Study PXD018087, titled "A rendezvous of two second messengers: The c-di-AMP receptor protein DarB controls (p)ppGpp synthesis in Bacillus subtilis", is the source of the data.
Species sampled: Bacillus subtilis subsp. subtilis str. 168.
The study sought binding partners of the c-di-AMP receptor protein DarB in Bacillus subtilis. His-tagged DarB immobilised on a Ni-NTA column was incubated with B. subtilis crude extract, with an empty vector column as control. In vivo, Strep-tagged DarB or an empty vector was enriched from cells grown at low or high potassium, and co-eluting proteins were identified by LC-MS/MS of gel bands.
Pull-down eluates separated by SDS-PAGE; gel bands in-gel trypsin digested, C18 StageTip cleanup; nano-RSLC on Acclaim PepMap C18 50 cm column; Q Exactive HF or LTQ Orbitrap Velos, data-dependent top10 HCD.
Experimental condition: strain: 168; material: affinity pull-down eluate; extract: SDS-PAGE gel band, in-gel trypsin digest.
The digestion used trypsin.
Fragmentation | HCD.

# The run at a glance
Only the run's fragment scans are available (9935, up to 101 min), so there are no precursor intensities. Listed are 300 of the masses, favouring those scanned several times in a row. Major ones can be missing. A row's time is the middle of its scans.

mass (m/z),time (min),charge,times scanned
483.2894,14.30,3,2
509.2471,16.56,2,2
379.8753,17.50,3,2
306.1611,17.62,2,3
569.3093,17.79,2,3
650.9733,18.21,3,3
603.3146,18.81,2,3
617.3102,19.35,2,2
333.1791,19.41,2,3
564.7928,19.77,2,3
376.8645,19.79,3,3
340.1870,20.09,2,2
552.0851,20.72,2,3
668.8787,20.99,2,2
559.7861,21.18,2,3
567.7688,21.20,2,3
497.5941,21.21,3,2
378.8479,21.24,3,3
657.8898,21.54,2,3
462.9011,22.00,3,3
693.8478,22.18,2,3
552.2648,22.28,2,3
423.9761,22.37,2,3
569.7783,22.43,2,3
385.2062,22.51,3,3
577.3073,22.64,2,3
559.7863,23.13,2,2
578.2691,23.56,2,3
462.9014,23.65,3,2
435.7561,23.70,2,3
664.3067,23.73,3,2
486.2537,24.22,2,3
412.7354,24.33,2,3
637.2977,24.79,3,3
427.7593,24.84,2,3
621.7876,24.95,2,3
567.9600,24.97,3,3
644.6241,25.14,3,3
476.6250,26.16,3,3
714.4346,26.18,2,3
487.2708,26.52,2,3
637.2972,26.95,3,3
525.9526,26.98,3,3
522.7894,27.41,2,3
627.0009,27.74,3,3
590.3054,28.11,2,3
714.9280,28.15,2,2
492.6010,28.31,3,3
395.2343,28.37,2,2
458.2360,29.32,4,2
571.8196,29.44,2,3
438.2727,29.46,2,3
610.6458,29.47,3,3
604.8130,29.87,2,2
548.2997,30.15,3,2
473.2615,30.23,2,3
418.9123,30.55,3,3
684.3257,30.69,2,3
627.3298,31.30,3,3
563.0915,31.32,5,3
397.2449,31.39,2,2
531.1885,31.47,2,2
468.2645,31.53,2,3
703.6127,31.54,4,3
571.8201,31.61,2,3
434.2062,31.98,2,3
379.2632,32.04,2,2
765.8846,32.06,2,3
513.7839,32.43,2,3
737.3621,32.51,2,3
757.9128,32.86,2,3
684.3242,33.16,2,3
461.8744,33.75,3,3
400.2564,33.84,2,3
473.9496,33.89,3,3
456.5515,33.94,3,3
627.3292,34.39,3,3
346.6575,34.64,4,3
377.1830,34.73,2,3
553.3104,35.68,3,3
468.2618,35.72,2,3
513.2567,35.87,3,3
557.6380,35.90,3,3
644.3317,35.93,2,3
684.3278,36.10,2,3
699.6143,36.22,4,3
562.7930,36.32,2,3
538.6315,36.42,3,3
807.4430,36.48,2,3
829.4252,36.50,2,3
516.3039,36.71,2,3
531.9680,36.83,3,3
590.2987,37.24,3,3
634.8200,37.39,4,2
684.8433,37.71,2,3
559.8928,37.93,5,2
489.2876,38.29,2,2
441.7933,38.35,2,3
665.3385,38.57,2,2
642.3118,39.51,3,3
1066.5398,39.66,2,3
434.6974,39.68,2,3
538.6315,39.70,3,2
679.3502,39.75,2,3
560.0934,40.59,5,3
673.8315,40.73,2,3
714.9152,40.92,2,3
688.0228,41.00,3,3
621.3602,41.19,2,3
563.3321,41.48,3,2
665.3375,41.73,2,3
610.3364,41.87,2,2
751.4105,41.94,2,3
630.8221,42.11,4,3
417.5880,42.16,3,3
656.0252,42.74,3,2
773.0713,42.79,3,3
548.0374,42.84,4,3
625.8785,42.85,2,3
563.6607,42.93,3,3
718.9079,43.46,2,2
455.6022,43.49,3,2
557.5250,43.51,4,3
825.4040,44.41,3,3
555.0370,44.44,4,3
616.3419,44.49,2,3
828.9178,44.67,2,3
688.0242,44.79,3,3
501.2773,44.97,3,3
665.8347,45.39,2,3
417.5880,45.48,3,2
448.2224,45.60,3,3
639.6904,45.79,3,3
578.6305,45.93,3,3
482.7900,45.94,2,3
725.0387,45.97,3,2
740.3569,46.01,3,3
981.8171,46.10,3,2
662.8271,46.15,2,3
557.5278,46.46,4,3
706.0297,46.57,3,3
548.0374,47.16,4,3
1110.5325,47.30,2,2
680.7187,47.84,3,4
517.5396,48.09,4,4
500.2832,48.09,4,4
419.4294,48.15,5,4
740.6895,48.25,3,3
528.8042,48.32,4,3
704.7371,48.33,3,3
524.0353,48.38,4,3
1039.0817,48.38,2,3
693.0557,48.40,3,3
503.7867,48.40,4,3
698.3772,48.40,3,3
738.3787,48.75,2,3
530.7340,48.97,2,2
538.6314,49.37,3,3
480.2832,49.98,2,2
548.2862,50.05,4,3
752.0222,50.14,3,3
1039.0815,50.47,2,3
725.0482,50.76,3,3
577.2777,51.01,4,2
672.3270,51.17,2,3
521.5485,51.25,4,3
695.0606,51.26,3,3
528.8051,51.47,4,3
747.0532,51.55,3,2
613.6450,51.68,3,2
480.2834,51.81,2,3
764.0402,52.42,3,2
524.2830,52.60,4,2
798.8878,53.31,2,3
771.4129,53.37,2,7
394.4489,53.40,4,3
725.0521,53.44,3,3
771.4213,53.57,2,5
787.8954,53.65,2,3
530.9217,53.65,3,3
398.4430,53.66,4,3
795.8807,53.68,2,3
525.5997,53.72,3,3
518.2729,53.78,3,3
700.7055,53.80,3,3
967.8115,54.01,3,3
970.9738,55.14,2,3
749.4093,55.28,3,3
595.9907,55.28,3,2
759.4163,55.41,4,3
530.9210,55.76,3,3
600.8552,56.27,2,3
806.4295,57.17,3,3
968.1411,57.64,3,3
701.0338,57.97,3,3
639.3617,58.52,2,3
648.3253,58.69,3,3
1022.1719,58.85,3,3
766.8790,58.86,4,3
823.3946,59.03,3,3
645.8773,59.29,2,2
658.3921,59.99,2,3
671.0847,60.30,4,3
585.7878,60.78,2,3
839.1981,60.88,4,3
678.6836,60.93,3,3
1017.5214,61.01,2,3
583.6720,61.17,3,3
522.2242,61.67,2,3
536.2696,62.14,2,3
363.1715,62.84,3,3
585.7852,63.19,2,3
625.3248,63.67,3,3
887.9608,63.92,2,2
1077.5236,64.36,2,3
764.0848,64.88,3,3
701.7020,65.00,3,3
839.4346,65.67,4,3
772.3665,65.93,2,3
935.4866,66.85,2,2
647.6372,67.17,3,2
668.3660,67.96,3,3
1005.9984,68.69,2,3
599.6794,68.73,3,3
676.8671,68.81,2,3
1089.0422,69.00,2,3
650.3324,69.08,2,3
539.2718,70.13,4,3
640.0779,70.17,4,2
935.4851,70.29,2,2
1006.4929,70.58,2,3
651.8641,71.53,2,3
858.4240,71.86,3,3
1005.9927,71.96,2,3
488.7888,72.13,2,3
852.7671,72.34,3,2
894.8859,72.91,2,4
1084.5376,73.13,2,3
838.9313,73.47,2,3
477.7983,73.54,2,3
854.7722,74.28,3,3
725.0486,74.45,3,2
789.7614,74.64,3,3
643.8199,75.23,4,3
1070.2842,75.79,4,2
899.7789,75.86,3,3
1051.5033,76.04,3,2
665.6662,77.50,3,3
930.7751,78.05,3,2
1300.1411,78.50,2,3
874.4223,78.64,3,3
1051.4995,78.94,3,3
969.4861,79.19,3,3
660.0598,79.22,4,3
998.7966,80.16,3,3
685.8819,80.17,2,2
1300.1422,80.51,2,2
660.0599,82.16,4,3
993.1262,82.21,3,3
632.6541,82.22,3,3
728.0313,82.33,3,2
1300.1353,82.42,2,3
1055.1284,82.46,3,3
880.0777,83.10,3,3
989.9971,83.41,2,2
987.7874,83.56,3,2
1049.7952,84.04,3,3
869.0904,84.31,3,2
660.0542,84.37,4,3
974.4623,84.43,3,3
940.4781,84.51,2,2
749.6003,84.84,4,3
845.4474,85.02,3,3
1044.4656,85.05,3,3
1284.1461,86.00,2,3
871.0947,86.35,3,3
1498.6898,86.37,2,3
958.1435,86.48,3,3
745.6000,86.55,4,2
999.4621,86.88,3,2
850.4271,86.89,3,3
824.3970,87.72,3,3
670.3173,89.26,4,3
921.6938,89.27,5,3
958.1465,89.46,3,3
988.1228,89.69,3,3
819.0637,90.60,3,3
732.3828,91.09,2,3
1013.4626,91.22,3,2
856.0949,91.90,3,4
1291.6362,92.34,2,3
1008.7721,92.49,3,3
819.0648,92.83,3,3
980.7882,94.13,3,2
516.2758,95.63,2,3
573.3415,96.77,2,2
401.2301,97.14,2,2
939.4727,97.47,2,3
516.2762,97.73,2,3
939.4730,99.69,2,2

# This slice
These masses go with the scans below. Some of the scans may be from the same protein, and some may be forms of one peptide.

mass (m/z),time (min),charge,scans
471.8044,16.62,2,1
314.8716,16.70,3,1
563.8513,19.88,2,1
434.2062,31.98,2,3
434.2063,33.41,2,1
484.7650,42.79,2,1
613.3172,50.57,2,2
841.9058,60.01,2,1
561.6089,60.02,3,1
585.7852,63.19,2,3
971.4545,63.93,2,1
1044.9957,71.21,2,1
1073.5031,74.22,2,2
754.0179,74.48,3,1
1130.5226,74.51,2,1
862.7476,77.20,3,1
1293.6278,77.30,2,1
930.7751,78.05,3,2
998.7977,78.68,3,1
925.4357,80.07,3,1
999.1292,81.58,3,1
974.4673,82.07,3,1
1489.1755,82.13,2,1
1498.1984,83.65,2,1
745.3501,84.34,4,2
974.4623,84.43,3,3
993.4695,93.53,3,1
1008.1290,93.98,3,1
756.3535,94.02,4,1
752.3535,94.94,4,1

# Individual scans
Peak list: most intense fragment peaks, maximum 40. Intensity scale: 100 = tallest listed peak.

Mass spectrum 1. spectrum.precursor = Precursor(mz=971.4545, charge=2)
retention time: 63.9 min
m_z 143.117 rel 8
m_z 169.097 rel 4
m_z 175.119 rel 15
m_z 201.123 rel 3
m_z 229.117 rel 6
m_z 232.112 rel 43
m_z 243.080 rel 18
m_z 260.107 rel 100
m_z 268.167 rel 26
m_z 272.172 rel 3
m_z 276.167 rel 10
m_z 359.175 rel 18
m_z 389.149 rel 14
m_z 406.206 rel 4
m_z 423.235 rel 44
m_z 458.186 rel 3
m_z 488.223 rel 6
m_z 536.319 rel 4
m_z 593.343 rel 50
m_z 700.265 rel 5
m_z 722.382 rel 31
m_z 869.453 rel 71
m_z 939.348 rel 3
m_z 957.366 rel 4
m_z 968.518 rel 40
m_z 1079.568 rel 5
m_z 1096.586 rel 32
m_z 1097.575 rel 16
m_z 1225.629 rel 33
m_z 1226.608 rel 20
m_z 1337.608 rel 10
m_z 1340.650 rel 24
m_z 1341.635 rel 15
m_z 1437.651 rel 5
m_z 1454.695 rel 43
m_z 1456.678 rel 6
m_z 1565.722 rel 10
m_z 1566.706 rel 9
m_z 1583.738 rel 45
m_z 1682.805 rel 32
Candidate: VC[Carbamidomethyl]VENDEQVFEGIFTR [0.99]
Fragment ions:
b2 260.107
y7 869.453
y5 593.343
y13 1583.738
y3 423.235
y12 1454.695
a2 232.112
y8 968.518
y10 1225.629
y9 1096.586
y14 1682.805
y6 722.382
y11 1340.650
b3 359.175
y1 175.119
int(C[Carbamidomethyl]VE) 389.149
y2 276.167
y13-H2O 1565.722
y13-NH3 1566.706
int(VE) 229.117
b4 488.223
b6-NH3 700.265
y4 536.319
y3-NH3 406.206
b8-NH3 957.366
int(VE-CO) 201.123
int(VEND) 458.186

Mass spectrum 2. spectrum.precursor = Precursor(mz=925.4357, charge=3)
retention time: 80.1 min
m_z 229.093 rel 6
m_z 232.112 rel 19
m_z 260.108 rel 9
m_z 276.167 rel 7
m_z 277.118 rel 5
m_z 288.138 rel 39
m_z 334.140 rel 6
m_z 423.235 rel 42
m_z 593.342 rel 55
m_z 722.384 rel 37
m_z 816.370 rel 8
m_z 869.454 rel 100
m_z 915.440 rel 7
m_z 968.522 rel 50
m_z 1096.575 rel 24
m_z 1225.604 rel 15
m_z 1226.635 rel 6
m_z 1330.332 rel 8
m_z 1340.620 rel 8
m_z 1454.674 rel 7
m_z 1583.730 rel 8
Compared with scan 1, the neutral mass is about 832.39 Da heavier. Recurring here: that scan's y2, y3, y5, y6, y7, y8, y9 and y13.
Candidate: GMVINNGFVC[Carbamidomethyl]VENDEQVFEGIFTR [0.90]
Fragment ions:
y7 869.454
y5 593.342
y8 968.522
y3 423.235
b3 288.138
y6 722.384
y9 1096.575
int(VC[Carbamidomethyl]-CO) 232.112
int(VC[Carbamidomethyl]) 260.108
y13 1583.730
b8-NH3 816.370
y2 276.167
b9-NH3 915.440
int(NN) 229.093
int(FEG) 334.140
int(FE) 277.118

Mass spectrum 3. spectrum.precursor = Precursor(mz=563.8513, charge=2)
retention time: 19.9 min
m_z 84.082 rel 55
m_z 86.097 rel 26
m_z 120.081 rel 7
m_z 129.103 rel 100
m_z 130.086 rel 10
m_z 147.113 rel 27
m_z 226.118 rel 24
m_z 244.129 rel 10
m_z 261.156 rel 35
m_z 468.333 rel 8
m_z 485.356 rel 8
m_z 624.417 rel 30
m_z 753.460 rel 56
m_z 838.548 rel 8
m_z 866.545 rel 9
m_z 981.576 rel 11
Candidate: [Formyl]-RVVLKELNK [0.55] or RVVLK[Formyl]ELNK [0.35]
The doubt is over which residue is modified.
Fragment ions for the leading candidate:
y1-H2O 129.103
b6 753.460
immonium K-NH3 84.082
y2 261.156
b5 624.417
y1 147.113
immonium L/I 86.097
y2-NH3 244.129
y1-NH3 130.086
b7 866.545
a7 838.548

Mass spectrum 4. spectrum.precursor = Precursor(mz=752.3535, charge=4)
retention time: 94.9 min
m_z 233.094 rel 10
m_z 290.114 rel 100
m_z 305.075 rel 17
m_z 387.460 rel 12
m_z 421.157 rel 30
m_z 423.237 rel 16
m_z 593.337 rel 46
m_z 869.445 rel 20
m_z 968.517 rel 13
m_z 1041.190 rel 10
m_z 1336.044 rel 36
Candidate: [Formyl]-GFGMVINNGFVC[Carbamidomethyl]VENDEQVFEGIFTR [0.40]
Fragment ions:
b3 290.114
y5 593.337
b4 421.157
y7 869.445
y3 423.237
y8 968.517
b2 233.094

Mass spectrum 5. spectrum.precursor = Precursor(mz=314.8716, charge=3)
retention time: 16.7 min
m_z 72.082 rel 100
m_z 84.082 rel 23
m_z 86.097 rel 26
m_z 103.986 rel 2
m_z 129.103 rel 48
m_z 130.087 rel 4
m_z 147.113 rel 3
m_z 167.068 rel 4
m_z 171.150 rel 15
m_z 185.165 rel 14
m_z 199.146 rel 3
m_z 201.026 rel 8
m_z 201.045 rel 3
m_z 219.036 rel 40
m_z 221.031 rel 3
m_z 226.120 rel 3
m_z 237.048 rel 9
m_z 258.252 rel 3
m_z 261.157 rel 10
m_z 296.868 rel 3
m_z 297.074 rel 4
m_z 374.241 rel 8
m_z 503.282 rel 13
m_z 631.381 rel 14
Candidate: VVLKELNK [0.99]
Fragment ions:
immonium V 72.082
y1-H2O 129.103
immonium L/I 86.097
immonium K-NH3 84.082
a2 171.150
y5 631.381
y4 503.282
y2 261.157
y3 374.241
y1-NH3 130.087
b2 199.146
y1 147.113

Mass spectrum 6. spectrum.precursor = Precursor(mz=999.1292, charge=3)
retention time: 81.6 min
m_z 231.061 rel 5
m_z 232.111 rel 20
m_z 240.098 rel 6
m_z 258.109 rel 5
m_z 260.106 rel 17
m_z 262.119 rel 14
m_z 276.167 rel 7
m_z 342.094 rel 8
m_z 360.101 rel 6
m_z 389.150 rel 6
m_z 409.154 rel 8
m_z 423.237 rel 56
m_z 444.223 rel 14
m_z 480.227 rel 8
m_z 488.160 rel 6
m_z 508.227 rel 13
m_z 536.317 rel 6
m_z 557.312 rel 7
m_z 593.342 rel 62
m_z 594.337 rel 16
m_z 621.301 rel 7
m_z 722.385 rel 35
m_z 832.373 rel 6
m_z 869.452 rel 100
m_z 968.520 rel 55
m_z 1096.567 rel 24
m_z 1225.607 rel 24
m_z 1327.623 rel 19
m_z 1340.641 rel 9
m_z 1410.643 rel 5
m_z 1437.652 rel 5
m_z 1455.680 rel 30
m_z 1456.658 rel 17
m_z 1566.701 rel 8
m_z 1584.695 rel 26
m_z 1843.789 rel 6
Relative to scan 2, the neutral mass is about 221.08 Da heavier. The peaks in common include scan 2's y2, y3, y5, y6, y7, y8 and y9.
Candidate: GFGM[Oxidation]VINNGFVC[Carbamidomethyl]VEN[Deamidated]DEQVFEGIFTR [0.90]
Fragment ions:
y7 869.452
y5 593.342
y3 423.237
y8 968.520
y6 722.385
y12 1455.680
y13 1584.695
y10 1225.607
y9 1096.567
int(VC[Carbamidomethyl]-CO) 232.111
int(VC[Carbamidomethyl]) 260.106
b3 262.119
b5-CH4SO 444.223
b5 508.227
y11 1340.641
b4 409.154
a5 480.227
y13-H2O 1566.701
int(EN[Deamidated]D-H2O) 342.094
b6-CH4SO 557.312
y2 276.167
b6 621.301
int(N[Deamidated]DEQ) 488.160
int(C[Carbamidomethyl]VE) 389.150
y15 1843.789
b8-NH3 832.373
int(EQ-H2O) 240.098
int(EN[Deamidated]D) 360.101
y4 536.317
y12-H2O 1437.652
int(EQ) 258.109
int(N[Deamidated]D) 231.061

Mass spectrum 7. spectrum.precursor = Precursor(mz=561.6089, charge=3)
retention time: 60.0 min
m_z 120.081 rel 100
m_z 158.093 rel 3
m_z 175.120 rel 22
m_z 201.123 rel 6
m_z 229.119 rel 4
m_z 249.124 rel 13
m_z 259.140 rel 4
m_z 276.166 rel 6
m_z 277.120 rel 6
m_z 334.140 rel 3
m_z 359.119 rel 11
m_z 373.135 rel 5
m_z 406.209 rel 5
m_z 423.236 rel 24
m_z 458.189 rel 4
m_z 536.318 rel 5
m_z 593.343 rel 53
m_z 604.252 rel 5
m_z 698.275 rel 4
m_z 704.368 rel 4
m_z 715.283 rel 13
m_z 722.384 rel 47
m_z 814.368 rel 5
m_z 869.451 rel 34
Compared with scan 1, the neutral mass is about 259.09 Da lighter. The peaks in common include that scan's y1, y2, y3, y4, y5, y6 and y7.
Candidate: VENDEQVFEGIFTR [0.99]
Fragment ions:
immonium F 120.081
y5 593.343
y6 722.384
y7 869.451
y3 423.236
y1 175.120
int(FT) 249.124
b6 715.283
int(END) 359.119
int(FE) 277.120
a2 201.123
y2 276.166
y4 536.318
y3-NH3 406.209
int(DEQ) 373.135
b7 814.368
y2-NH3 259.140
b2 229.119
y6-H2O 704.368
b6-NH3 698.275
b4 458.189
int(FEG) 334.140
y1-NH3 158.093

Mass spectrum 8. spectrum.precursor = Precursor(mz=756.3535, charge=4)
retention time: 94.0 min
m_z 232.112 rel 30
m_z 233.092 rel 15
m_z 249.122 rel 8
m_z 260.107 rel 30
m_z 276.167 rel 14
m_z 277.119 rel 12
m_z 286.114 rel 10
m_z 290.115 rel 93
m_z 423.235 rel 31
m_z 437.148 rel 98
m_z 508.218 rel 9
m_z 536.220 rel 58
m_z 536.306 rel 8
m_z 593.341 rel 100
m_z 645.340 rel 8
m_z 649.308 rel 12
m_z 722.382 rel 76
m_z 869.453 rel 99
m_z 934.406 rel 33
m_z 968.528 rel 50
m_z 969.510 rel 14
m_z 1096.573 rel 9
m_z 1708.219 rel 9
Against scan 6, this peptide measures about 27.02 Da heavier. The peaks in common include that scan's y2, y3, y5, y6, y7, y8 and y9.
Candidate: [Formyl]-GFGM[Oxidation]VINNGFVC[Carbamidomethyl]VENDEQVFEGIFTR [0.90]
Fragment ions:
y5 593.341
y7 869.453
b4 437.148
b3 290.115
y6 722.382
b5 536.220
y8 968.528
b9 934.406
y3 423.235
int(VC[Carbamidomethyl]) 260.107
int(VC[Carbamidomethyl]-CO) 232.112
b2 233.092
y2 276.167
b6 649.308
int(FE) 277.119
int(NNG) 286.114
y9 1096.573
int(FT) 249.122

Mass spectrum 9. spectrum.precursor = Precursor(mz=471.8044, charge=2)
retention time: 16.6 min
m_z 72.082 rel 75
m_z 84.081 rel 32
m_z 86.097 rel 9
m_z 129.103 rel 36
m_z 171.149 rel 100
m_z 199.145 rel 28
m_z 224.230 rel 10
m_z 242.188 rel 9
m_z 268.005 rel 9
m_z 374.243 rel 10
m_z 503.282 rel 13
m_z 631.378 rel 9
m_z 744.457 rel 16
Same neutral mass as scan 5, at another charge and at about the same time. Recurring here: that scan's b2, y3, y4 and y5.
Candidate: VVLKELNK [0.99]
Fragment ions:
a2 171.149
immonium V 72.082
y1-H2O 129.103
immonium K-NH3 84.081
b2 199.145
y6 744.457
y4 503.282
y3 374.243
y5 631.378
int(LK) 242.188
immonium L/I 86.097

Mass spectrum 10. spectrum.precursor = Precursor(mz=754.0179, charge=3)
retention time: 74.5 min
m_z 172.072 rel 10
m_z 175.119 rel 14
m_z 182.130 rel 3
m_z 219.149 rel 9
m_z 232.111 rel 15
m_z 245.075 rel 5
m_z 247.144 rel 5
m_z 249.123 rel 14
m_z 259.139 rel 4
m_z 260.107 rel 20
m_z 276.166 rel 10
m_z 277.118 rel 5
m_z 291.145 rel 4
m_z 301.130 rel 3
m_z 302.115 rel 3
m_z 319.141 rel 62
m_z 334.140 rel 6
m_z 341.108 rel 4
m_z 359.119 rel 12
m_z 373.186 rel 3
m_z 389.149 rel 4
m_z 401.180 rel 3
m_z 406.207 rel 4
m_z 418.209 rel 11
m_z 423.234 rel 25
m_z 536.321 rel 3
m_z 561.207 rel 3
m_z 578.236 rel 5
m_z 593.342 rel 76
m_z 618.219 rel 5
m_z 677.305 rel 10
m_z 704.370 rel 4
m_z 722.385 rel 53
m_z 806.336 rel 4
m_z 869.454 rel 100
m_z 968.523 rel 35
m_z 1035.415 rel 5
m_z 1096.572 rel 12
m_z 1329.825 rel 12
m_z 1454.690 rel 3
Compared with scan 1, the neutral mass is about 318.14 Da heavier. The peaks in common include scan 1's y3, y4, y5, y6, y7, y8, y9 and y12. Shifted by that mass: scan 1's b2 to 578.236 (b5 here), b3 to 677.305 (b6 here).
Candidate: NGFVC[Carbamidomethyl]VENDEQVFEGIFTR [0.99]
Fragment ions:
y7 869.454
y5 593.342
b3 319.141
y6 722.385
y8 968.523
y3 423.234
int(VC[Carbamidomethyl]) 260.107
int(VC[Carbamidomethyl]-CO) 232.111
y1 175.119
int(FT) 249.123
y9 1096.572
int(END) 359.119
b4 418.209
y2 276.166
b2 172.072
b6 677.305
int(FV-CO) 219.149
int(FEG) 334.140
int(FV) 247.144
b9 1035.415
int(FE) 277.118
int(DE) 245.075
b5 578.236
y2-NH3 259.139
y3-NH3 406.207
a3 291.145
b7 806.336
int(C[Carbamidomethyl]VE) 389.149
y6-H2O 704.370
int(END-H2O) 341.108
b3-H2O 301.130
b4-NH3 401.180
b3-NH3 302.115
y4 536.321
b5-NH3 561.207
y12 1454.690

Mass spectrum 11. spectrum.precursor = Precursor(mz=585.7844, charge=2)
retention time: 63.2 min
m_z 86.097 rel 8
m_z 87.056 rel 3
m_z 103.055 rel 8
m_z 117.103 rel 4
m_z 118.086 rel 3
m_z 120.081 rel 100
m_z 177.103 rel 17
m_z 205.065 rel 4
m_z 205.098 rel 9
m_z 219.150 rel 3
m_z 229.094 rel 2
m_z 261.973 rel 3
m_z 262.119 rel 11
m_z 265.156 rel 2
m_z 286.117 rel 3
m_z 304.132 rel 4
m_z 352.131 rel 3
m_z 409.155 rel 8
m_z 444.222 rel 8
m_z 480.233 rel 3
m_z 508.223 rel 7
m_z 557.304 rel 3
Relative to scan 6, the neutral mass is about 1824.81 Da lighter. Recurring here: scan 6's b3, b4 and b5.
Candidate: GFGM[Oxidation]VINNGFV [0.99]
Fragment ions:
immonium F 120.081
a2 177.103
b3 262.119
b2 205.098
immonium L/I 86.097
b5-CH4SO 444.222
b4 409.155
b5 508.223
int(GM[Oxidation]) 205.065
int(GM[Oxidation]V) 304.132
y1 118.086
immonium N 87.056
int(NNG) 286.117
int(FGM[Oxidation]) 352.131
int(NN) 229.094
y2 265.156

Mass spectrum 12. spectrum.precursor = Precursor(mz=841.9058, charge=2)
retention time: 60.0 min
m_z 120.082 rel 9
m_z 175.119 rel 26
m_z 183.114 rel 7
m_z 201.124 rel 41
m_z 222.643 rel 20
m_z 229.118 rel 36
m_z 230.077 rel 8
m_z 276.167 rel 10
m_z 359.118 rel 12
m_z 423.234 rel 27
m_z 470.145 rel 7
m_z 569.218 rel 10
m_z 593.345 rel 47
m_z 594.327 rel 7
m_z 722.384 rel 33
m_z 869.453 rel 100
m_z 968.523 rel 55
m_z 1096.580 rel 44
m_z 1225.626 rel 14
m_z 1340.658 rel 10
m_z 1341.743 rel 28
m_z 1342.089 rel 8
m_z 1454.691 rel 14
Same neutral mass as scan 7, in a different charge state and at about the same time. The peaks in common include that scan's b2, y1, y2, y3, y5, y6 and y7.
Candidate: VENDEQVFEGIFTR [0.99]
Fragment ions:
y7 869.453
y8 968.523
y5 593.345
y9 1096.580
a2 201.124
b2 229.118
y6 722.384
y3 423.234
y1 175.119
y10 1225.626
y12 1454.691
int(END) 359.118
y2 276.167
b5-H2O 569.218
y11 1340.658
immonium F 120.082
int(ND) 230.077

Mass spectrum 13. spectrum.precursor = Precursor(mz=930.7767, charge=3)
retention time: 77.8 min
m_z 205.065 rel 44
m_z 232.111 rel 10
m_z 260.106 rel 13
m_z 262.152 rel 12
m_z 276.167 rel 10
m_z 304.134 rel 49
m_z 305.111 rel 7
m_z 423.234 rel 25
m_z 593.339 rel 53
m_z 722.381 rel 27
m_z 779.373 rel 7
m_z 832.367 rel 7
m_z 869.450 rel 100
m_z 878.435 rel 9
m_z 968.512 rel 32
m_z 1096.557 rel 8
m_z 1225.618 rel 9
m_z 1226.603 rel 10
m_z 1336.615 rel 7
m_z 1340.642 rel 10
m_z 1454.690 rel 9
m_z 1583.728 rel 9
Against scan 2, the neutral mass is about 16.02 Da heavier. Recurring here: scan 2's y2, y3, y5, y6, y7, y8 and y13.
Candidate: GM[Oxidation]VINNGFVC[Carbamidomethyl]VENDEQVFEGIFTR [0.90]
Fragment ions:
y7 869.450
y5 593.339
b3 304.134
b2 205.065
y8 968.512
y6 722.381
y3 423.234
int(VC[Carbamidomethyl]) 260.106
y2 276.167
y11 1340.642
int(VC[Carbamidomethyl]-CO) 232.111
y13 1583.728
y12 1454.690
y10 1225.618
b12 1336.615
b8-NH3 832.367

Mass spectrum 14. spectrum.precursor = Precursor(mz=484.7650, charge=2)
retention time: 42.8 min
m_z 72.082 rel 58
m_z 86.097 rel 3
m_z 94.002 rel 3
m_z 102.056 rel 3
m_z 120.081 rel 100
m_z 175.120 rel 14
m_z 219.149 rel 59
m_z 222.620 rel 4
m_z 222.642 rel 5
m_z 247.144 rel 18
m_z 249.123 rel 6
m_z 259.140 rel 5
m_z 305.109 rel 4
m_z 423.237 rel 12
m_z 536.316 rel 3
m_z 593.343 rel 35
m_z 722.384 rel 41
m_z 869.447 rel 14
Relative to scan 12, the neutral mass is about 714.28 Da lighter. The peaks in common include that scan's y1, y3, y5, y6 and y7.
Candidate: VFEGIFTR [0.99]
Fragment ions:
immonium F 120.081
a2 219.149
immonium V 72.082
y6 722.384
y5 593.343
b2 247.144
y7 869.447
y1 175.120
y3 423.237
int(FT) 249.123
y2-NH3 259.140
immonium L/I 86.097
y4 536.316
immonium E 102.056

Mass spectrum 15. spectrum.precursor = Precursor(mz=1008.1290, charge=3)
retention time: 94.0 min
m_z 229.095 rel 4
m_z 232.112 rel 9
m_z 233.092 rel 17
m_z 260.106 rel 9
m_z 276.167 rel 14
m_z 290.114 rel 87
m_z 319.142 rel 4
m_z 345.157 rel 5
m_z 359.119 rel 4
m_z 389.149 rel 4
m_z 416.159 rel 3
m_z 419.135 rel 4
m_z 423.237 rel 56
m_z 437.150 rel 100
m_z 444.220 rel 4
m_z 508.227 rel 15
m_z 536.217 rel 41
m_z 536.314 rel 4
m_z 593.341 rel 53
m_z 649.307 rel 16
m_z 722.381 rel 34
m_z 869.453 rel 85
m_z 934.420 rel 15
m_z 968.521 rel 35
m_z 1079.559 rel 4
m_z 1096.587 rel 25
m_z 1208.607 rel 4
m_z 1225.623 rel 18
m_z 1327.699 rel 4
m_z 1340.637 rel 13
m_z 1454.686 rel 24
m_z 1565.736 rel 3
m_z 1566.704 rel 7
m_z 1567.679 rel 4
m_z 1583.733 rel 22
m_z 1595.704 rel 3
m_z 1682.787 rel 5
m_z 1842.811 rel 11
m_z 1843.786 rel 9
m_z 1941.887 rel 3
The same neutral mass as scan 8, at another charge and at about the same time. The peaks in common include that scan's b9, y2, y3, y5, y6, y7, y8 and y9.
Candidate: [Formyl]-GFGM[Oxidation]VINNGFVC[Carbamidomethyl]VENDEQVFEGIFTR [0.90]
Fragment ions:
b4 437.150
b3 290.114
y7 869.453
y3 423.237
y5 593.341
b5 536.217
y8 968.521
y6 722.381
y9 1096.587
y12 1454.686
y13 1583.733
y10 1225.623
b2 233.092
b6 649.307
b9 934.420
y2 276.167
y11 1340.637
y15 1842.811
int(VC[Carbamidomethyl]) 260.106
int(VC[Carbamidomethyl]-CO) 232.112
y13-NH3 1566.704
y14 1682.787
int(C[Carbamidomethyl]VE) 389.149
y4 536.314
y10-NH3 1208.607
y9-NH3 1079.559
b4-H2O 419.135
int(NN) 229.095
int(END) 359.119
int(NGF) 319.142
y16 1941.887
y13-H2O 1565.736

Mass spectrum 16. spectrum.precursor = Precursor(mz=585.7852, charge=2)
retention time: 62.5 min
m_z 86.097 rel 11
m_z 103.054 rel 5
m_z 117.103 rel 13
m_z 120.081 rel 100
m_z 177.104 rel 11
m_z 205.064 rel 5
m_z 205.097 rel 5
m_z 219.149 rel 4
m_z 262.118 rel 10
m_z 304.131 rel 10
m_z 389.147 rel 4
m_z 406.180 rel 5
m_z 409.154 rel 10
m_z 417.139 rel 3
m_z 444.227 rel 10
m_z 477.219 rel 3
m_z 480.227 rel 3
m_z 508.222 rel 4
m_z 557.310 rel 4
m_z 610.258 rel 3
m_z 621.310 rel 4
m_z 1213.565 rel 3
The same precursor as scan 11. The peaks in common include that scan's b2, b3, b4 and b5.
Candidate: GFGM[Oxidation]VINNGFV [0.99]
Fragment ions:
immonium F 120.081
immonium L/I 86.097
a2 177.104
b3 262.118
b5-CH4SO 444.227
int(GM[Oxidation]V) 304.131
b4 409.154
b2 205.097
int(GM[Oxidation]) 205.064
b5 508.222
b6-CH4SO 557.310
b6 621.310
a5 480.227

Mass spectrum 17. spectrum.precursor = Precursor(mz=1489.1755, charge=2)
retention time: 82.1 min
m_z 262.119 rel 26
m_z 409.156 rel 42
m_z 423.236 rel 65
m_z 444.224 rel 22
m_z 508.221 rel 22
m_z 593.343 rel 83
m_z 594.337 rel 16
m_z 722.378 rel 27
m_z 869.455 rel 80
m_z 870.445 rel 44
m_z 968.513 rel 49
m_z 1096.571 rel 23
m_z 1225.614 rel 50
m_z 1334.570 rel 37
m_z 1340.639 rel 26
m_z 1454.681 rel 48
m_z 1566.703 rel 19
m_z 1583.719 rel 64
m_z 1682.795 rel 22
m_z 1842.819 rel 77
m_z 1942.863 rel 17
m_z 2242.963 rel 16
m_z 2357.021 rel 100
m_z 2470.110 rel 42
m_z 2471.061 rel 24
Relative to scan 6, the neutral mass is about 18.03 Da lighter. Recurring here: scan 6's y3, y5, y6, y7, y8, y9, y10 and y11.
Candidate: GFGM[Oxidation]VINN[Ammonia-loss]GFVC[Carbamidomethyl]VENDEQVFEGIFTR [0.50] or GFGM[Oxidation]VIN[Ammonia-loss]NGFVC[Carbamidomethyl]VENDEQVFEGIFTR [0.20]
The doubt is over which residue is modified.
Fragment ions for the leading candidate:
y20 2357.021
y5 593.343
y7 869.455
y15 1842.819
y3 423.236
y13 1583.719
y10 1225.614
y8 968.513
y12 1454.681
y21 2470.110
b4 409.156
y6 722.378
b3 262.119
y11 1340.639
y9 1096.571
y14 1682.795
b5-CH4SO 444.224
b5 508.221
y13-NH3 1566.703
y19 2242.963

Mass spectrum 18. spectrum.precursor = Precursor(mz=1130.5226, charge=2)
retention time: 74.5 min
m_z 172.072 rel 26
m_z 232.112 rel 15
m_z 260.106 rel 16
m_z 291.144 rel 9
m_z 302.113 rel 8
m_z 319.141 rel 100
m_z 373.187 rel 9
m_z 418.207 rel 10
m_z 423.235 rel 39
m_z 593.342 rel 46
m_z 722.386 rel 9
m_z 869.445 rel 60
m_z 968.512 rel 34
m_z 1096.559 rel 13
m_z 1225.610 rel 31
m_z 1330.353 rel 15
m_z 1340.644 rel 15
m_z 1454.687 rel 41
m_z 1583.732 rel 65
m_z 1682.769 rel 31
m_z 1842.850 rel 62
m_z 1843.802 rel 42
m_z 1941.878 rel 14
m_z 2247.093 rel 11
The same neutral mass as scan 10, in a different charge state and at about the same time. Recurring here: scan 10's b4, y3, y5, y6, y7, y8, y9 and y12.
Candidate: NGFVC[Carbamidomethyl]VENDEQVFEGIFTR [0.99]
Fragment ions:
b3 319.141
y13 1583.732
y15 1842.850
y7 869.445
y5 593.342
y12 1454.687
y3 423.235
y8 968.512
y10 1225.610
y14 1682.769
b2 172.072
int(VC[Carbamidomethyl]) 260.106
int(VC[Carbamidomethyl]-CO) 232.112
y11 1340.644
y16 1941.878
y9 1096.559
b4 418.207
a3 291.144
y6 722.386
b3-NH3 302.113

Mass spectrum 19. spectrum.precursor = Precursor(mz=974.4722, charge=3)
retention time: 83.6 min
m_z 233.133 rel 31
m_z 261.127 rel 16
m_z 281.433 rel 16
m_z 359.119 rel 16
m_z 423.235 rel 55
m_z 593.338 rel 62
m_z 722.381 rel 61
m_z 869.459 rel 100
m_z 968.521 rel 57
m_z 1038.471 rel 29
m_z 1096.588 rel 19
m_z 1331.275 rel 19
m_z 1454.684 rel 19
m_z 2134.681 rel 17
Compared with scan 2, this peptide measures about 147.11 Da heavier. Shared peaks include scan 2's y3, y5, y6, y7, y8 and y9.
Candidate: FGMVINNGFVC[Carbamidomethyl]VENDEQVFEGIFTR [0.90]
Fragment ions:
y7 869.459
y5 593.338
y6 722.381
y8 968.521
y3 423.235
y12 1454.684
y9 1096.588
int(END) 359.119

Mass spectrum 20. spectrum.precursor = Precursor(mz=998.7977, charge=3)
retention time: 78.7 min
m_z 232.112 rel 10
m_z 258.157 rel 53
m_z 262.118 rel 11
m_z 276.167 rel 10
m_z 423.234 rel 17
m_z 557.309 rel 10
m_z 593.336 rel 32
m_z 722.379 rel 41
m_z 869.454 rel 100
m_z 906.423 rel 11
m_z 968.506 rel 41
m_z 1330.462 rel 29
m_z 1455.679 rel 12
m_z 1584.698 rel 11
Compared with scan 6, this peptide measures about 0.99 Da lighter. Recurring here: that scan's b3, y2, y3, y5, y6, y7 and y8.
Candidate: GFGM[Oxidation]VINNGFVC[Carbamidomethyl]VENDEQVFEGIFTR [0.90]
Fragment ions:
y7 869.454
y2-H2O 258.157
y8 968.506
y6 722.379
y5 593.336
y3 423.234
b3 262.118
b9 906.423
b6-CH4SO 557.309
y2 276.167

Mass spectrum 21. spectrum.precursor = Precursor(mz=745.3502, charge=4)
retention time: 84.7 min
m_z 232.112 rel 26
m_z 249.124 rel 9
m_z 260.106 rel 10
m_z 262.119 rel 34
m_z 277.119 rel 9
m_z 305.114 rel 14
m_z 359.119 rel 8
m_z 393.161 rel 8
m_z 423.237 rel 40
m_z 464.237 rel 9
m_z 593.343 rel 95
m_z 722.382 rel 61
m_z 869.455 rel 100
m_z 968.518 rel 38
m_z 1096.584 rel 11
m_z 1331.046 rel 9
Against scan 20, the neutral mass is about 16.00 Da lighter. Recurring here: scan 20's b3, y3, y5, y6, y7 and y8.
Candidate: GFGMVINNGFVC[Carbamidomethyl]VENDEQVFEGIFTR [0.90]
Fragment ions:
y7 869.455
y5 593.343
y6 722.382
y3 423.237
y8 968.518
b3 262.119
int(VC[Carbamidomethyl]-CO) 232.112
y9 1096.584
int(VC[Carbamidomethyl]) 260.106
int(FE) 277.119
int(FT) 249.124
int(END) 359.119
b4 393.161

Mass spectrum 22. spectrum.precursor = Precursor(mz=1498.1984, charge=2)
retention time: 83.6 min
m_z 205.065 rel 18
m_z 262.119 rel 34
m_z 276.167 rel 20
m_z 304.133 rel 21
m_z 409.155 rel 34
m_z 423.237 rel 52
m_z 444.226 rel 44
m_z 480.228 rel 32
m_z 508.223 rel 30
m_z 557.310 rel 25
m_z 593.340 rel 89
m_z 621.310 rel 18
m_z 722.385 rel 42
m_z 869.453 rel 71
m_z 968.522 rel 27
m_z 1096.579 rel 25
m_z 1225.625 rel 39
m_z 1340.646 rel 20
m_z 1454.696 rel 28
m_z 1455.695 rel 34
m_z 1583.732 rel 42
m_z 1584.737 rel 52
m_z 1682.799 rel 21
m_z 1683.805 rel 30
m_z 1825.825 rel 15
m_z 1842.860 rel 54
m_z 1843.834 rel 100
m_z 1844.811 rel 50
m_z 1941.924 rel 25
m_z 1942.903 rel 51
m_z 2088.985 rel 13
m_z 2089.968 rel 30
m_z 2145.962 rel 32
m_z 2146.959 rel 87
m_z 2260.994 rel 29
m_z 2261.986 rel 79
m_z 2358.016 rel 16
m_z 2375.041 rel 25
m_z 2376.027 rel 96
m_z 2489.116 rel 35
Candidate: GFGM[Oxidation]VINNGFVC[Carbamidomethyl]VENDEQVFEGIFTR selected as M+1 [0.35] or GFGM[Oxidation]VINN[Deamidated]GFVC[Carbamidomethyl]VENDEQVFEGIFTR [0.25]
The 1 Da shift has two readings: isotope or deamidation.
Fragment ions for the leading candidate:
y5 593.340
y7 869.453
y15 1842.860
y3 423.237
y13 isotope 1584.737
b5-CH4SO 444.226
y6 722.385
y13 1583.732
y10 1225.625
b3 262.119
y12 isotope 1455.695
b4 409.155
a5 480.228
b5 508.223
y14 isotope 1683.805
y12 1454.696
y8 968.522
y9 1096.579
b6-CH4SO 557.310
y16 1941.924
int(GM[Oxidation]V) 304.133
y14 1682.799
y11 1340.646
y2 276.167
int(GM[Oxidation]) 205.065
b6 621.310
y15-NH3 1825.825
y17 2088.985

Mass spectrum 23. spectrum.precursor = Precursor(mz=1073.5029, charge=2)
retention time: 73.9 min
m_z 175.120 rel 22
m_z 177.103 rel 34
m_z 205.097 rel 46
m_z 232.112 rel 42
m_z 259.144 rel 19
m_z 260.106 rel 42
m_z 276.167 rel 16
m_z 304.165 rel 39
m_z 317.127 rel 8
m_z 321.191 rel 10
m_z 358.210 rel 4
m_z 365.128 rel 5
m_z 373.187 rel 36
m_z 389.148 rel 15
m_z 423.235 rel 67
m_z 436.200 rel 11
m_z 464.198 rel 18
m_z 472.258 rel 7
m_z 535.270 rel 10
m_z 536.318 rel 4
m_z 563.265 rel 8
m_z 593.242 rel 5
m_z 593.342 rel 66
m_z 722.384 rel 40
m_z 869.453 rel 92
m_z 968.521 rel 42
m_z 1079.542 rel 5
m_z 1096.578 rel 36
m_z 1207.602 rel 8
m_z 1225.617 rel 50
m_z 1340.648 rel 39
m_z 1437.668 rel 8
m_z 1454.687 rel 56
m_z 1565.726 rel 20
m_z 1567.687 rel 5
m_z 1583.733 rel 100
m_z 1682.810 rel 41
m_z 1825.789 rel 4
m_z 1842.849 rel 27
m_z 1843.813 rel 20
Compared with scan 18, the neutral mass is about 114.04 Da lighter. Shared peaks include scan 18's y7, y8, y9, y10, y11, y12, y13 and y15. Moved by the same mass: that scan's b3 to 205.097 (b2 here), b4 to 304.165 (b3 here).
Candidate: GFVC[Carbamidomethyl]VENDEQVFEGIFTR [0.99]
Fragment ions:
y13 1583.733
y7 869.453
y3 423.235
y5 593.342
y12 1454.687
y10 1225.617
b2 205.097
int(VC[Carbamidomethyl]-CO) 232.112
int(VC[Carbamidomethyl]) 260.106
y8 968.521
y14 1682.810
y6 722.384
b3 304.165
y11 1340.648
y9 1096.578
a2 177.103
y15 1842.849
y1 175.120
y13-H2O 1565.726
y2-NH3 259.144
b4 464.198
y2 276.167
int(C[Carbamidomethyl]VE) 389.148
a4 436.200
a5 535.270
y12-NH3 1437.668
b5 563.265
y10-H2O 1207.602
y4 536.318

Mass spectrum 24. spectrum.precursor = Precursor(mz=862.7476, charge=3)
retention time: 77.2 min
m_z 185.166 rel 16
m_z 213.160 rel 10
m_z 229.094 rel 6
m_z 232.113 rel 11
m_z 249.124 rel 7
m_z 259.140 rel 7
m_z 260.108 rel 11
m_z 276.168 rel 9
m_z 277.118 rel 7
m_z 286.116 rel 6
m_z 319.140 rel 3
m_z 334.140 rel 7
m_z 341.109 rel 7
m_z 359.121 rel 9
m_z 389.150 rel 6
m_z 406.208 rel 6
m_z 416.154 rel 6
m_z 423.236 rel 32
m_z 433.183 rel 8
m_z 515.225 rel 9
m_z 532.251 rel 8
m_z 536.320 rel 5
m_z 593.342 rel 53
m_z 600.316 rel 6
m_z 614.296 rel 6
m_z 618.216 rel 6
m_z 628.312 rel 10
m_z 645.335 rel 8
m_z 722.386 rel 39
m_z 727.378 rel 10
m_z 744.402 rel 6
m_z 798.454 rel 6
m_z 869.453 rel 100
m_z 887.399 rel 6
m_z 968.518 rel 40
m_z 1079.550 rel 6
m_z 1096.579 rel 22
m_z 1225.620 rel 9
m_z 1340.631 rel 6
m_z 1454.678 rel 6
Relative to scan 2, this peptide measures about 188.06 Da lighter. The peaks in common include scan 2's y2, y3, y5, y6, y7, y8 and y9.
Candidate: VINNGFVC[Carbamidomethyl]VENDEQVFEGIFTR [0.99]
Fragment ions:
y7 869.453
y5 593.342
y8 968.518
y6 722.386
y3 423.236
y9 1096.579
a2 185.166
int(VC[Carbamidomethyl]-CO) 232.113
int(VC[Carbamidomethyl]) 260.108
b2 213.160
b6-NH3 628.312
b7-NH3 727.378
int(END) 359.121
y2 276.168
y10 1225.620
int(NNGF) 433.183
b6 645.335
int(FE) 277.118
int(FEG) 334.140
int(FT) 249.124
int(END-H2O) 341.109
y2-NH3 259.140
int(NN) 229.094
int(C[Carbamidomethyl]VE) 389.150
y12 1454.678
b7 744.402
y11 1340.631
y9-NH3 1079.550
b8-NH3 887.399
y3-NH3 406.208
int(NNG) 286.116
y4 536.320
int(NGF) 319.140

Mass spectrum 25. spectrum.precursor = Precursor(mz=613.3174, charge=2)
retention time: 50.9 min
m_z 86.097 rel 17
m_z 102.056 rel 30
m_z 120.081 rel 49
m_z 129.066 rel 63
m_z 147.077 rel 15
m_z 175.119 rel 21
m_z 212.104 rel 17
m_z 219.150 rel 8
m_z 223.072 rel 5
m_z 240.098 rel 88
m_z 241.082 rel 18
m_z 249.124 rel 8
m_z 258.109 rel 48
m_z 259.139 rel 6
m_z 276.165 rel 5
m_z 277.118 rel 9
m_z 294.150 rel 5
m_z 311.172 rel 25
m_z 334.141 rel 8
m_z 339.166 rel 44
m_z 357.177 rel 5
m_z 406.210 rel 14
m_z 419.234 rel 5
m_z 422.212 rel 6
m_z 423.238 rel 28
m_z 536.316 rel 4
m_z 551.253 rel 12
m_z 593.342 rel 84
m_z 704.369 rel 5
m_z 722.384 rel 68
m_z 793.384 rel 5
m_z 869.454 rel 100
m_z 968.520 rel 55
Against scan 14, this peptide measures about 257.10 Da heavier. Shared peaks include scan 14's y1, y3, y4, y5, y6 and y7.
Candidate: EQVFEGIFTR [0.99]
Fragment ions:
y7 869.454
b2-H2O 240.098
y5 593.342
y6 722.384
y8 968.520
immonium F 120.081
b2 258.109
b3-H2O 339.166
a1 102.056
y3 423.238
y1 175.119
b2-NH3 241.082
immonium L/I 86.097
y3-NH3 406.210
int(FE) 277.118
int(FEG) 334.141
int(FT) 249.124
y2-NH3 259.139
y6-H2O 704.369
y2 276.165
b3 357.177
y4 536.316

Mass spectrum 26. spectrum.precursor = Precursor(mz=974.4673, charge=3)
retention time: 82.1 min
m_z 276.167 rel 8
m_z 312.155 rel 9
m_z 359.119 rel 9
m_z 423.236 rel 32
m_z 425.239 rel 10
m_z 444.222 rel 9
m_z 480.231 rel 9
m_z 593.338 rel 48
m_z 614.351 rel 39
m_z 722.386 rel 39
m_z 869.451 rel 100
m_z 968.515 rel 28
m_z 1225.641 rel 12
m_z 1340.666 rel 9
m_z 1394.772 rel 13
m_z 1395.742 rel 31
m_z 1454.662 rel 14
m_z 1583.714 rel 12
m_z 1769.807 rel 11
Same precursor as scan 19, but 2 min earlier. Recurring here: scan 19's y3, y5, y6, y7, y8 and y12.
Candidate: FGMVINNGFVC[Carbamidomethyl]VENDEQVFEGIFTR [0.90]
Fragment ions:
y7 869.451
y5 593.338
y6 722.386
y3 423.236
y8 968.515
y12 1454.662
y13 1583.714
y10 1225.641
y11 1340.666
int(END) 359.119
y2 276.167

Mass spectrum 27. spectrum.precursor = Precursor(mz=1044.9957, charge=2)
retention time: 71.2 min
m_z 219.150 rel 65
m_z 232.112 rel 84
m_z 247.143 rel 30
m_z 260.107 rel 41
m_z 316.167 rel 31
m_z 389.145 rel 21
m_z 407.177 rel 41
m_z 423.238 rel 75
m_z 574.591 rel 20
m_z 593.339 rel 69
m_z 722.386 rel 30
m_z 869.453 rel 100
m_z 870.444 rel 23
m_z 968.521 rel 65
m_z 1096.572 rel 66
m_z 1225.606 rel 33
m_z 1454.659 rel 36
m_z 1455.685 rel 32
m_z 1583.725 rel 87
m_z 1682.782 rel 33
Relative to scan 23, the neutral mass is about 57.01 Da lighter. Recurring here: scan 23's y5, y6, y7, y8, y9, y10, y13 and y14. Shifted by that mass: scan 23's b3 to 247.143 (b2 here), b4 to 407.177 (b3 here).
Candidate: FVC[Carbamidomethyl]VENDEQVFEGIFTR [0.99]
Fragment ions:
y7 869.453
y13 1583.725
int(VC[Carbamidomethyl]-CO) 232.112
y3 423.238
y5 593.339
y9 1096.572
y8 968.521
a2 219.150
b3 407.177
int(VC[Carbamidomethyl]) 260.107
y10 1225.606
y14 1682.782
y6 722.386
b2 247.143
int(C[Carbamidomethyl]VE) 389.145

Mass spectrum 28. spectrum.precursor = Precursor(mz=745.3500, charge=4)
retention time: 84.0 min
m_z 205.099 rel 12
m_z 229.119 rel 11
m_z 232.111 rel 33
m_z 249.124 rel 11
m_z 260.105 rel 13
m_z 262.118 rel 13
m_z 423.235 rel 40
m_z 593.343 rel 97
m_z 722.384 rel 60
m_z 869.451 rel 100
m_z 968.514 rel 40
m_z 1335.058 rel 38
The same precursor as scan 21. Shared peaks include that scan's b3, y3, y5, y6, y7 and y8.
Candidate: GFGMVINNGFVC[Carbamidomethyl]VENDEQVFEGIFTR [0.90]
Fragment ions:
y7 869.451
y5 593.343
y6 722.384
y8 968.514
y3 423.235
int(VC[Carbamidomethyl]-CO) 232.111
b3 262.118
int(VC[Carbamidomethyl]) 260.105
b2 205.099
int(VE) 229.119
int(FT) 249.124

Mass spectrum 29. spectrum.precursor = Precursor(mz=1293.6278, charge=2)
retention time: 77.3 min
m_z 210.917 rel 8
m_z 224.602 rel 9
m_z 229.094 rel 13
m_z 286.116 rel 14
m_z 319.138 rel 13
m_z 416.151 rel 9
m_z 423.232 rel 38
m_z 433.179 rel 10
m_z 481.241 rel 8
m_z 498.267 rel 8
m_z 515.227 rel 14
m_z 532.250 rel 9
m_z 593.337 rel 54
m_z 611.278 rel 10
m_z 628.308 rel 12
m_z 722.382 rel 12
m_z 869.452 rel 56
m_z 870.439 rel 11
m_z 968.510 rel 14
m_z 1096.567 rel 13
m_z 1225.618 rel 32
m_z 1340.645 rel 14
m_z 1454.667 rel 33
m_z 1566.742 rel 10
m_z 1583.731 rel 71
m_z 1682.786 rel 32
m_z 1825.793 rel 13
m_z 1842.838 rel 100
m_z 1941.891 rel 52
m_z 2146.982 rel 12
Same neutral mass as scan 24, in a different charge state and at about the same time. Recurring here: that scan's y5, y6, y7, y8, y9, y10, y11 and y12.
Candidate: VINNGFVC[Carbamidomethyl]VENDEQVFEGIFTR [0.99]
Fragment ions:
y15 1842.838
y13 1583.731
y7 869.452
y5 593.337
y16 1941.891
y3 423.232
y12 1454.667
y10 1225.618
y14 1682.786
y11 1340.645
int(NNG) 286.116
y8 968.510
int(NN) 229.094
y15-NH3 1825.793
y9 1096.567
int(NGF) 319.138
b6-NH3 628.308
y6 722.382
b19-NH3 2146.982
int(NNGF) 433.179
b5-NH3 481.241
b5 498.267

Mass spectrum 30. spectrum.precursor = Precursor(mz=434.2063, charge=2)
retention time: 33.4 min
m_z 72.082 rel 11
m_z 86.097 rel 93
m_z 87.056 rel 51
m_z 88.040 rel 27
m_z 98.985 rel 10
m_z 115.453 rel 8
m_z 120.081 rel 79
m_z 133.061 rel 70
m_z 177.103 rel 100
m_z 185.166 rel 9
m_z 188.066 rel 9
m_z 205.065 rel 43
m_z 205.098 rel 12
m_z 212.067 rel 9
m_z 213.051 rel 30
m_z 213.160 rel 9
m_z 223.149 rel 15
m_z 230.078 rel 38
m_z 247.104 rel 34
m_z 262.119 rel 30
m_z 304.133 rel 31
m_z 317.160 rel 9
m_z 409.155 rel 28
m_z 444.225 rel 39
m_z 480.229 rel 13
Against scan 11, the neutral mass is about 303.16 Da lighter. The peaks in common include scan 11's b2, b3 and b4.
Candidate: GFGM[Oxidation]VINN [0.99]
Fragment ions:
a2 177.103
immonium L/I 86.097
immonium F 120.081
y1 133.061
immonium N 87.056
int(GM[Oxidation]) 205.065
b5-CH4SO 444.225
y2-NH3 230.078
y2 247.104
int(GM[Oxidation]V) 304.133
b3 262.119
b4 409.155
b2 205.098
immonium V 72.082
int(VI) 213.160
int(VI-CO) 185.166

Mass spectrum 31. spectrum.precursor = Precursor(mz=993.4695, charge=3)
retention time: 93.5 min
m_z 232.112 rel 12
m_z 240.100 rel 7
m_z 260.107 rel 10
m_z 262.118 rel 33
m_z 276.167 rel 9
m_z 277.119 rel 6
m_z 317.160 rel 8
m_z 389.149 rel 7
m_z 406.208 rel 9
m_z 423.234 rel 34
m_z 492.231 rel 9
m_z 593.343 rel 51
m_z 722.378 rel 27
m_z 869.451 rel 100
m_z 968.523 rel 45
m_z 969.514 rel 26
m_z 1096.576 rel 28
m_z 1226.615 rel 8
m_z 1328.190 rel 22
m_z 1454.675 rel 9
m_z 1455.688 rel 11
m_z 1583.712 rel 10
The same neutral mass as scan 21, in a different charge state, but 9 min later. The peaks in common include that scan's b3, y3, y5, y6, y7, y8 and y9.
Candidate: GFGMVINNGFVC[Carbamidomethyl]VENDEQVFEGIFTR [0.90]
Fragment ions:
y7 869.451
y5 593.343
y8 968.523
y3 423.234
b3 262.118
y9 1096.576
y6 722.378
int(VC[Carbamidomethyl]-CO) 232.112
y12 isotope 1455.688
y13 1583.712
int(VC[Carbamidomethyl]) 260.107
y12 1454.675
y2 276.167
y3-NH3 406.208
b5 492.231
int(C[Carbamidomethyl]VE) 389.149
int(FE) 277.119

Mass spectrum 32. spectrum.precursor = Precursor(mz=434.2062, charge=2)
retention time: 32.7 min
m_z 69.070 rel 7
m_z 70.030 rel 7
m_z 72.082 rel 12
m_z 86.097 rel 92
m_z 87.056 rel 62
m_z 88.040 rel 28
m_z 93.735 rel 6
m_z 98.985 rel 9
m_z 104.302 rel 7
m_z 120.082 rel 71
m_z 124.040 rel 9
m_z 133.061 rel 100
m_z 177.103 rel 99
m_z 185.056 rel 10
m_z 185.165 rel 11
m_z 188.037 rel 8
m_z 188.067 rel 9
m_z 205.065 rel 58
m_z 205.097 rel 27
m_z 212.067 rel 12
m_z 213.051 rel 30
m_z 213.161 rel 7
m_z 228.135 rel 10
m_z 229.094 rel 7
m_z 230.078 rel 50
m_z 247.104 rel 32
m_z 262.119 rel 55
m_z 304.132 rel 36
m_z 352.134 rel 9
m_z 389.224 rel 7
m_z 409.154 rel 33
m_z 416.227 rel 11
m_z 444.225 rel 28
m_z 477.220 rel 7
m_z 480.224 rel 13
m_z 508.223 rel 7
Same precursor as scan 30. Shared peaks include scan 30's b2, b3, b4, y1 and y2.
Candidate: GFGM[Oxidation]VINN [0.99]
Fragment ions:
y1 133.061
a2 177.103
immonium L/I 86.097
immonium F 120.082
immonium N 87.056
int(GM[Oxidation]) 205.065
b3 262.119
y2-NH3 230.078
int(GM[Oxidation]V) 304.132
b4 409.154
y2 247.104
b5-CH4SO 444.225
b2 205.097
immonium V 72.082
int(VI-CO) 185.165
int(IN) 228.135
int(FGM[Oxidation]) 352.134
y2-H2O 229.094
int(VI) 213.161
b5 508.223

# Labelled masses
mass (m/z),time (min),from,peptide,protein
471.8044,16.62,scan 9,VVLKELNK,darB
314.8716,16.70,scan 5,VVLKELNK,darB
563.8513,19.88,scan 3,[Formyl]-RVVLKELNK (site uncertain),darB
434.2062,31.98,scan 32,GFGM[Oxidation]VINN,darB
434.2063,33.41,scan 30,GFGM[Oxidation]VINN,darB
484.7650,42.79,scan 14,VFEGIFTR,darB
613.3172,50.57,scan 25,EQVFEGIFTR,darB
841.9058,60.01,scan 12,VENDEQVFEGIFTR,darB
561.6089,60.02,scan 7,VENDEQVFEGIFTR,darB
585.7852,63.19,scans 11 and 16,GFGM[Oxidation]VINNGFV,darB
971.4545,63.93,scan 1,VC[Carbamidomethyl]VENDEQVFEGIFTR,darB
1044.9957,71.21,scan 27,FVC[Carbamidomethyl]VENDEQVFEGIFTR,darB
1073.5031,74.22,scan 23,GFVC[Carbamidomethyl]VENDEQVFEGIFTR,darB
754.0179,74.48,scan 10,NGFVC[Carbamidomethyl]VENDEQVFEGIFTR,darB
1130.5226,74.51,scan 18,NGFVC[Carbamidomethyl]VENDEQVFEGIFTR,darB
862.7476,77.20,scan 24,VINNGFVC[Carbamidomethyl]VENDEQVFEGIFTR,darB
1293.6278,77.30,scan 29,VINNGFVC[Carbamidomethyl]VENDEQVFEGIFTR,darB
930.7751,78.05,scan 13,GM[Oxidation]VINNGFVC[Carbamidomethyl]VENDEQVFEGIFTR,darB
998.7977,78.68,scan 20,GFGM[Oxidation]VINNGFVC[Carbamidomethyl]VENDEQVFEGIFTR,darB
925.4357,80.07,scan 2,GMVINNGFVC[Carbamidomethyl]VENDEQVFEGIFTR,darB
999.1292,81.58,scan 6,GFGM[Oxidation]VINNGFVC[Carbamidomethyl]VEN[Deamidated]DEQVFEGIFTR,darB
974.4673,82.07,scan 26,FGMVINNGFVC[Carbamidomethyl]VENDEQVFEGIFTR,darB
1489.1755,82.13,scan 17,GFGM[Oxidation]VINN[Ammonia-loss]GFVC[Carbamidomethyl]VENDEQVFEGIFTR (uncertain),"darB, if the peptide is right"
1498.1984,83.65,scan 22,GFGM[Oxidation]VINNGFVC[Carbamidomethyl]VENDEQVFEGIFTR selected as M+1 (only a guess),"darB, if the peptide is right"
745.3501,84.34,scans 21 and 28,GFGMVINNGFVC[Carbamidomethyl]VENDEQVFEGIFTR,darB
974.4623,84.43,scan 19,FGMVINNGFVC[Carbamidomethyl]VENDEQVFEGIFTR,darB
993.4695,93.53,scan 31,GFGMVINNGFVC[Carbamidomethyl]VENDEQVFEGIFTR,darB
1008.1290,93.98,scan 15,[Formyl]-GFGM[Oxidation]VINNGFVC[Carbamidomethyl]VENDEQVFEGIFTR,darB
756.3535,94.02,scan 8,[Formyl]-GFGM[Oxidation]VINNGFVC[Carbamidomethyl]VENDEQVFEGIFTR,darB
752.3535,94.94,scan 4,[Formyl]-GFGMVINNGFVC[Carbamidomethyl]VENDEQVFEGIFTR (only a guess),"darB, if the peptide is right"

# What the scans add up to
- Scans 1, 2, 3, 5, 6, 7, 8, 9, 10, 11, 12, 13, 14, 15, 16, 18, 19, 20, 21, 23, 24, 25, 26, 27, 28, 29, 30, 31 and 32: 15 peptides of Cyclic di-AMP receptor B (darB, O31698). These scans cover residues 106-140 of its 147 residues. Scans 4, 17 and 22 may belong here too.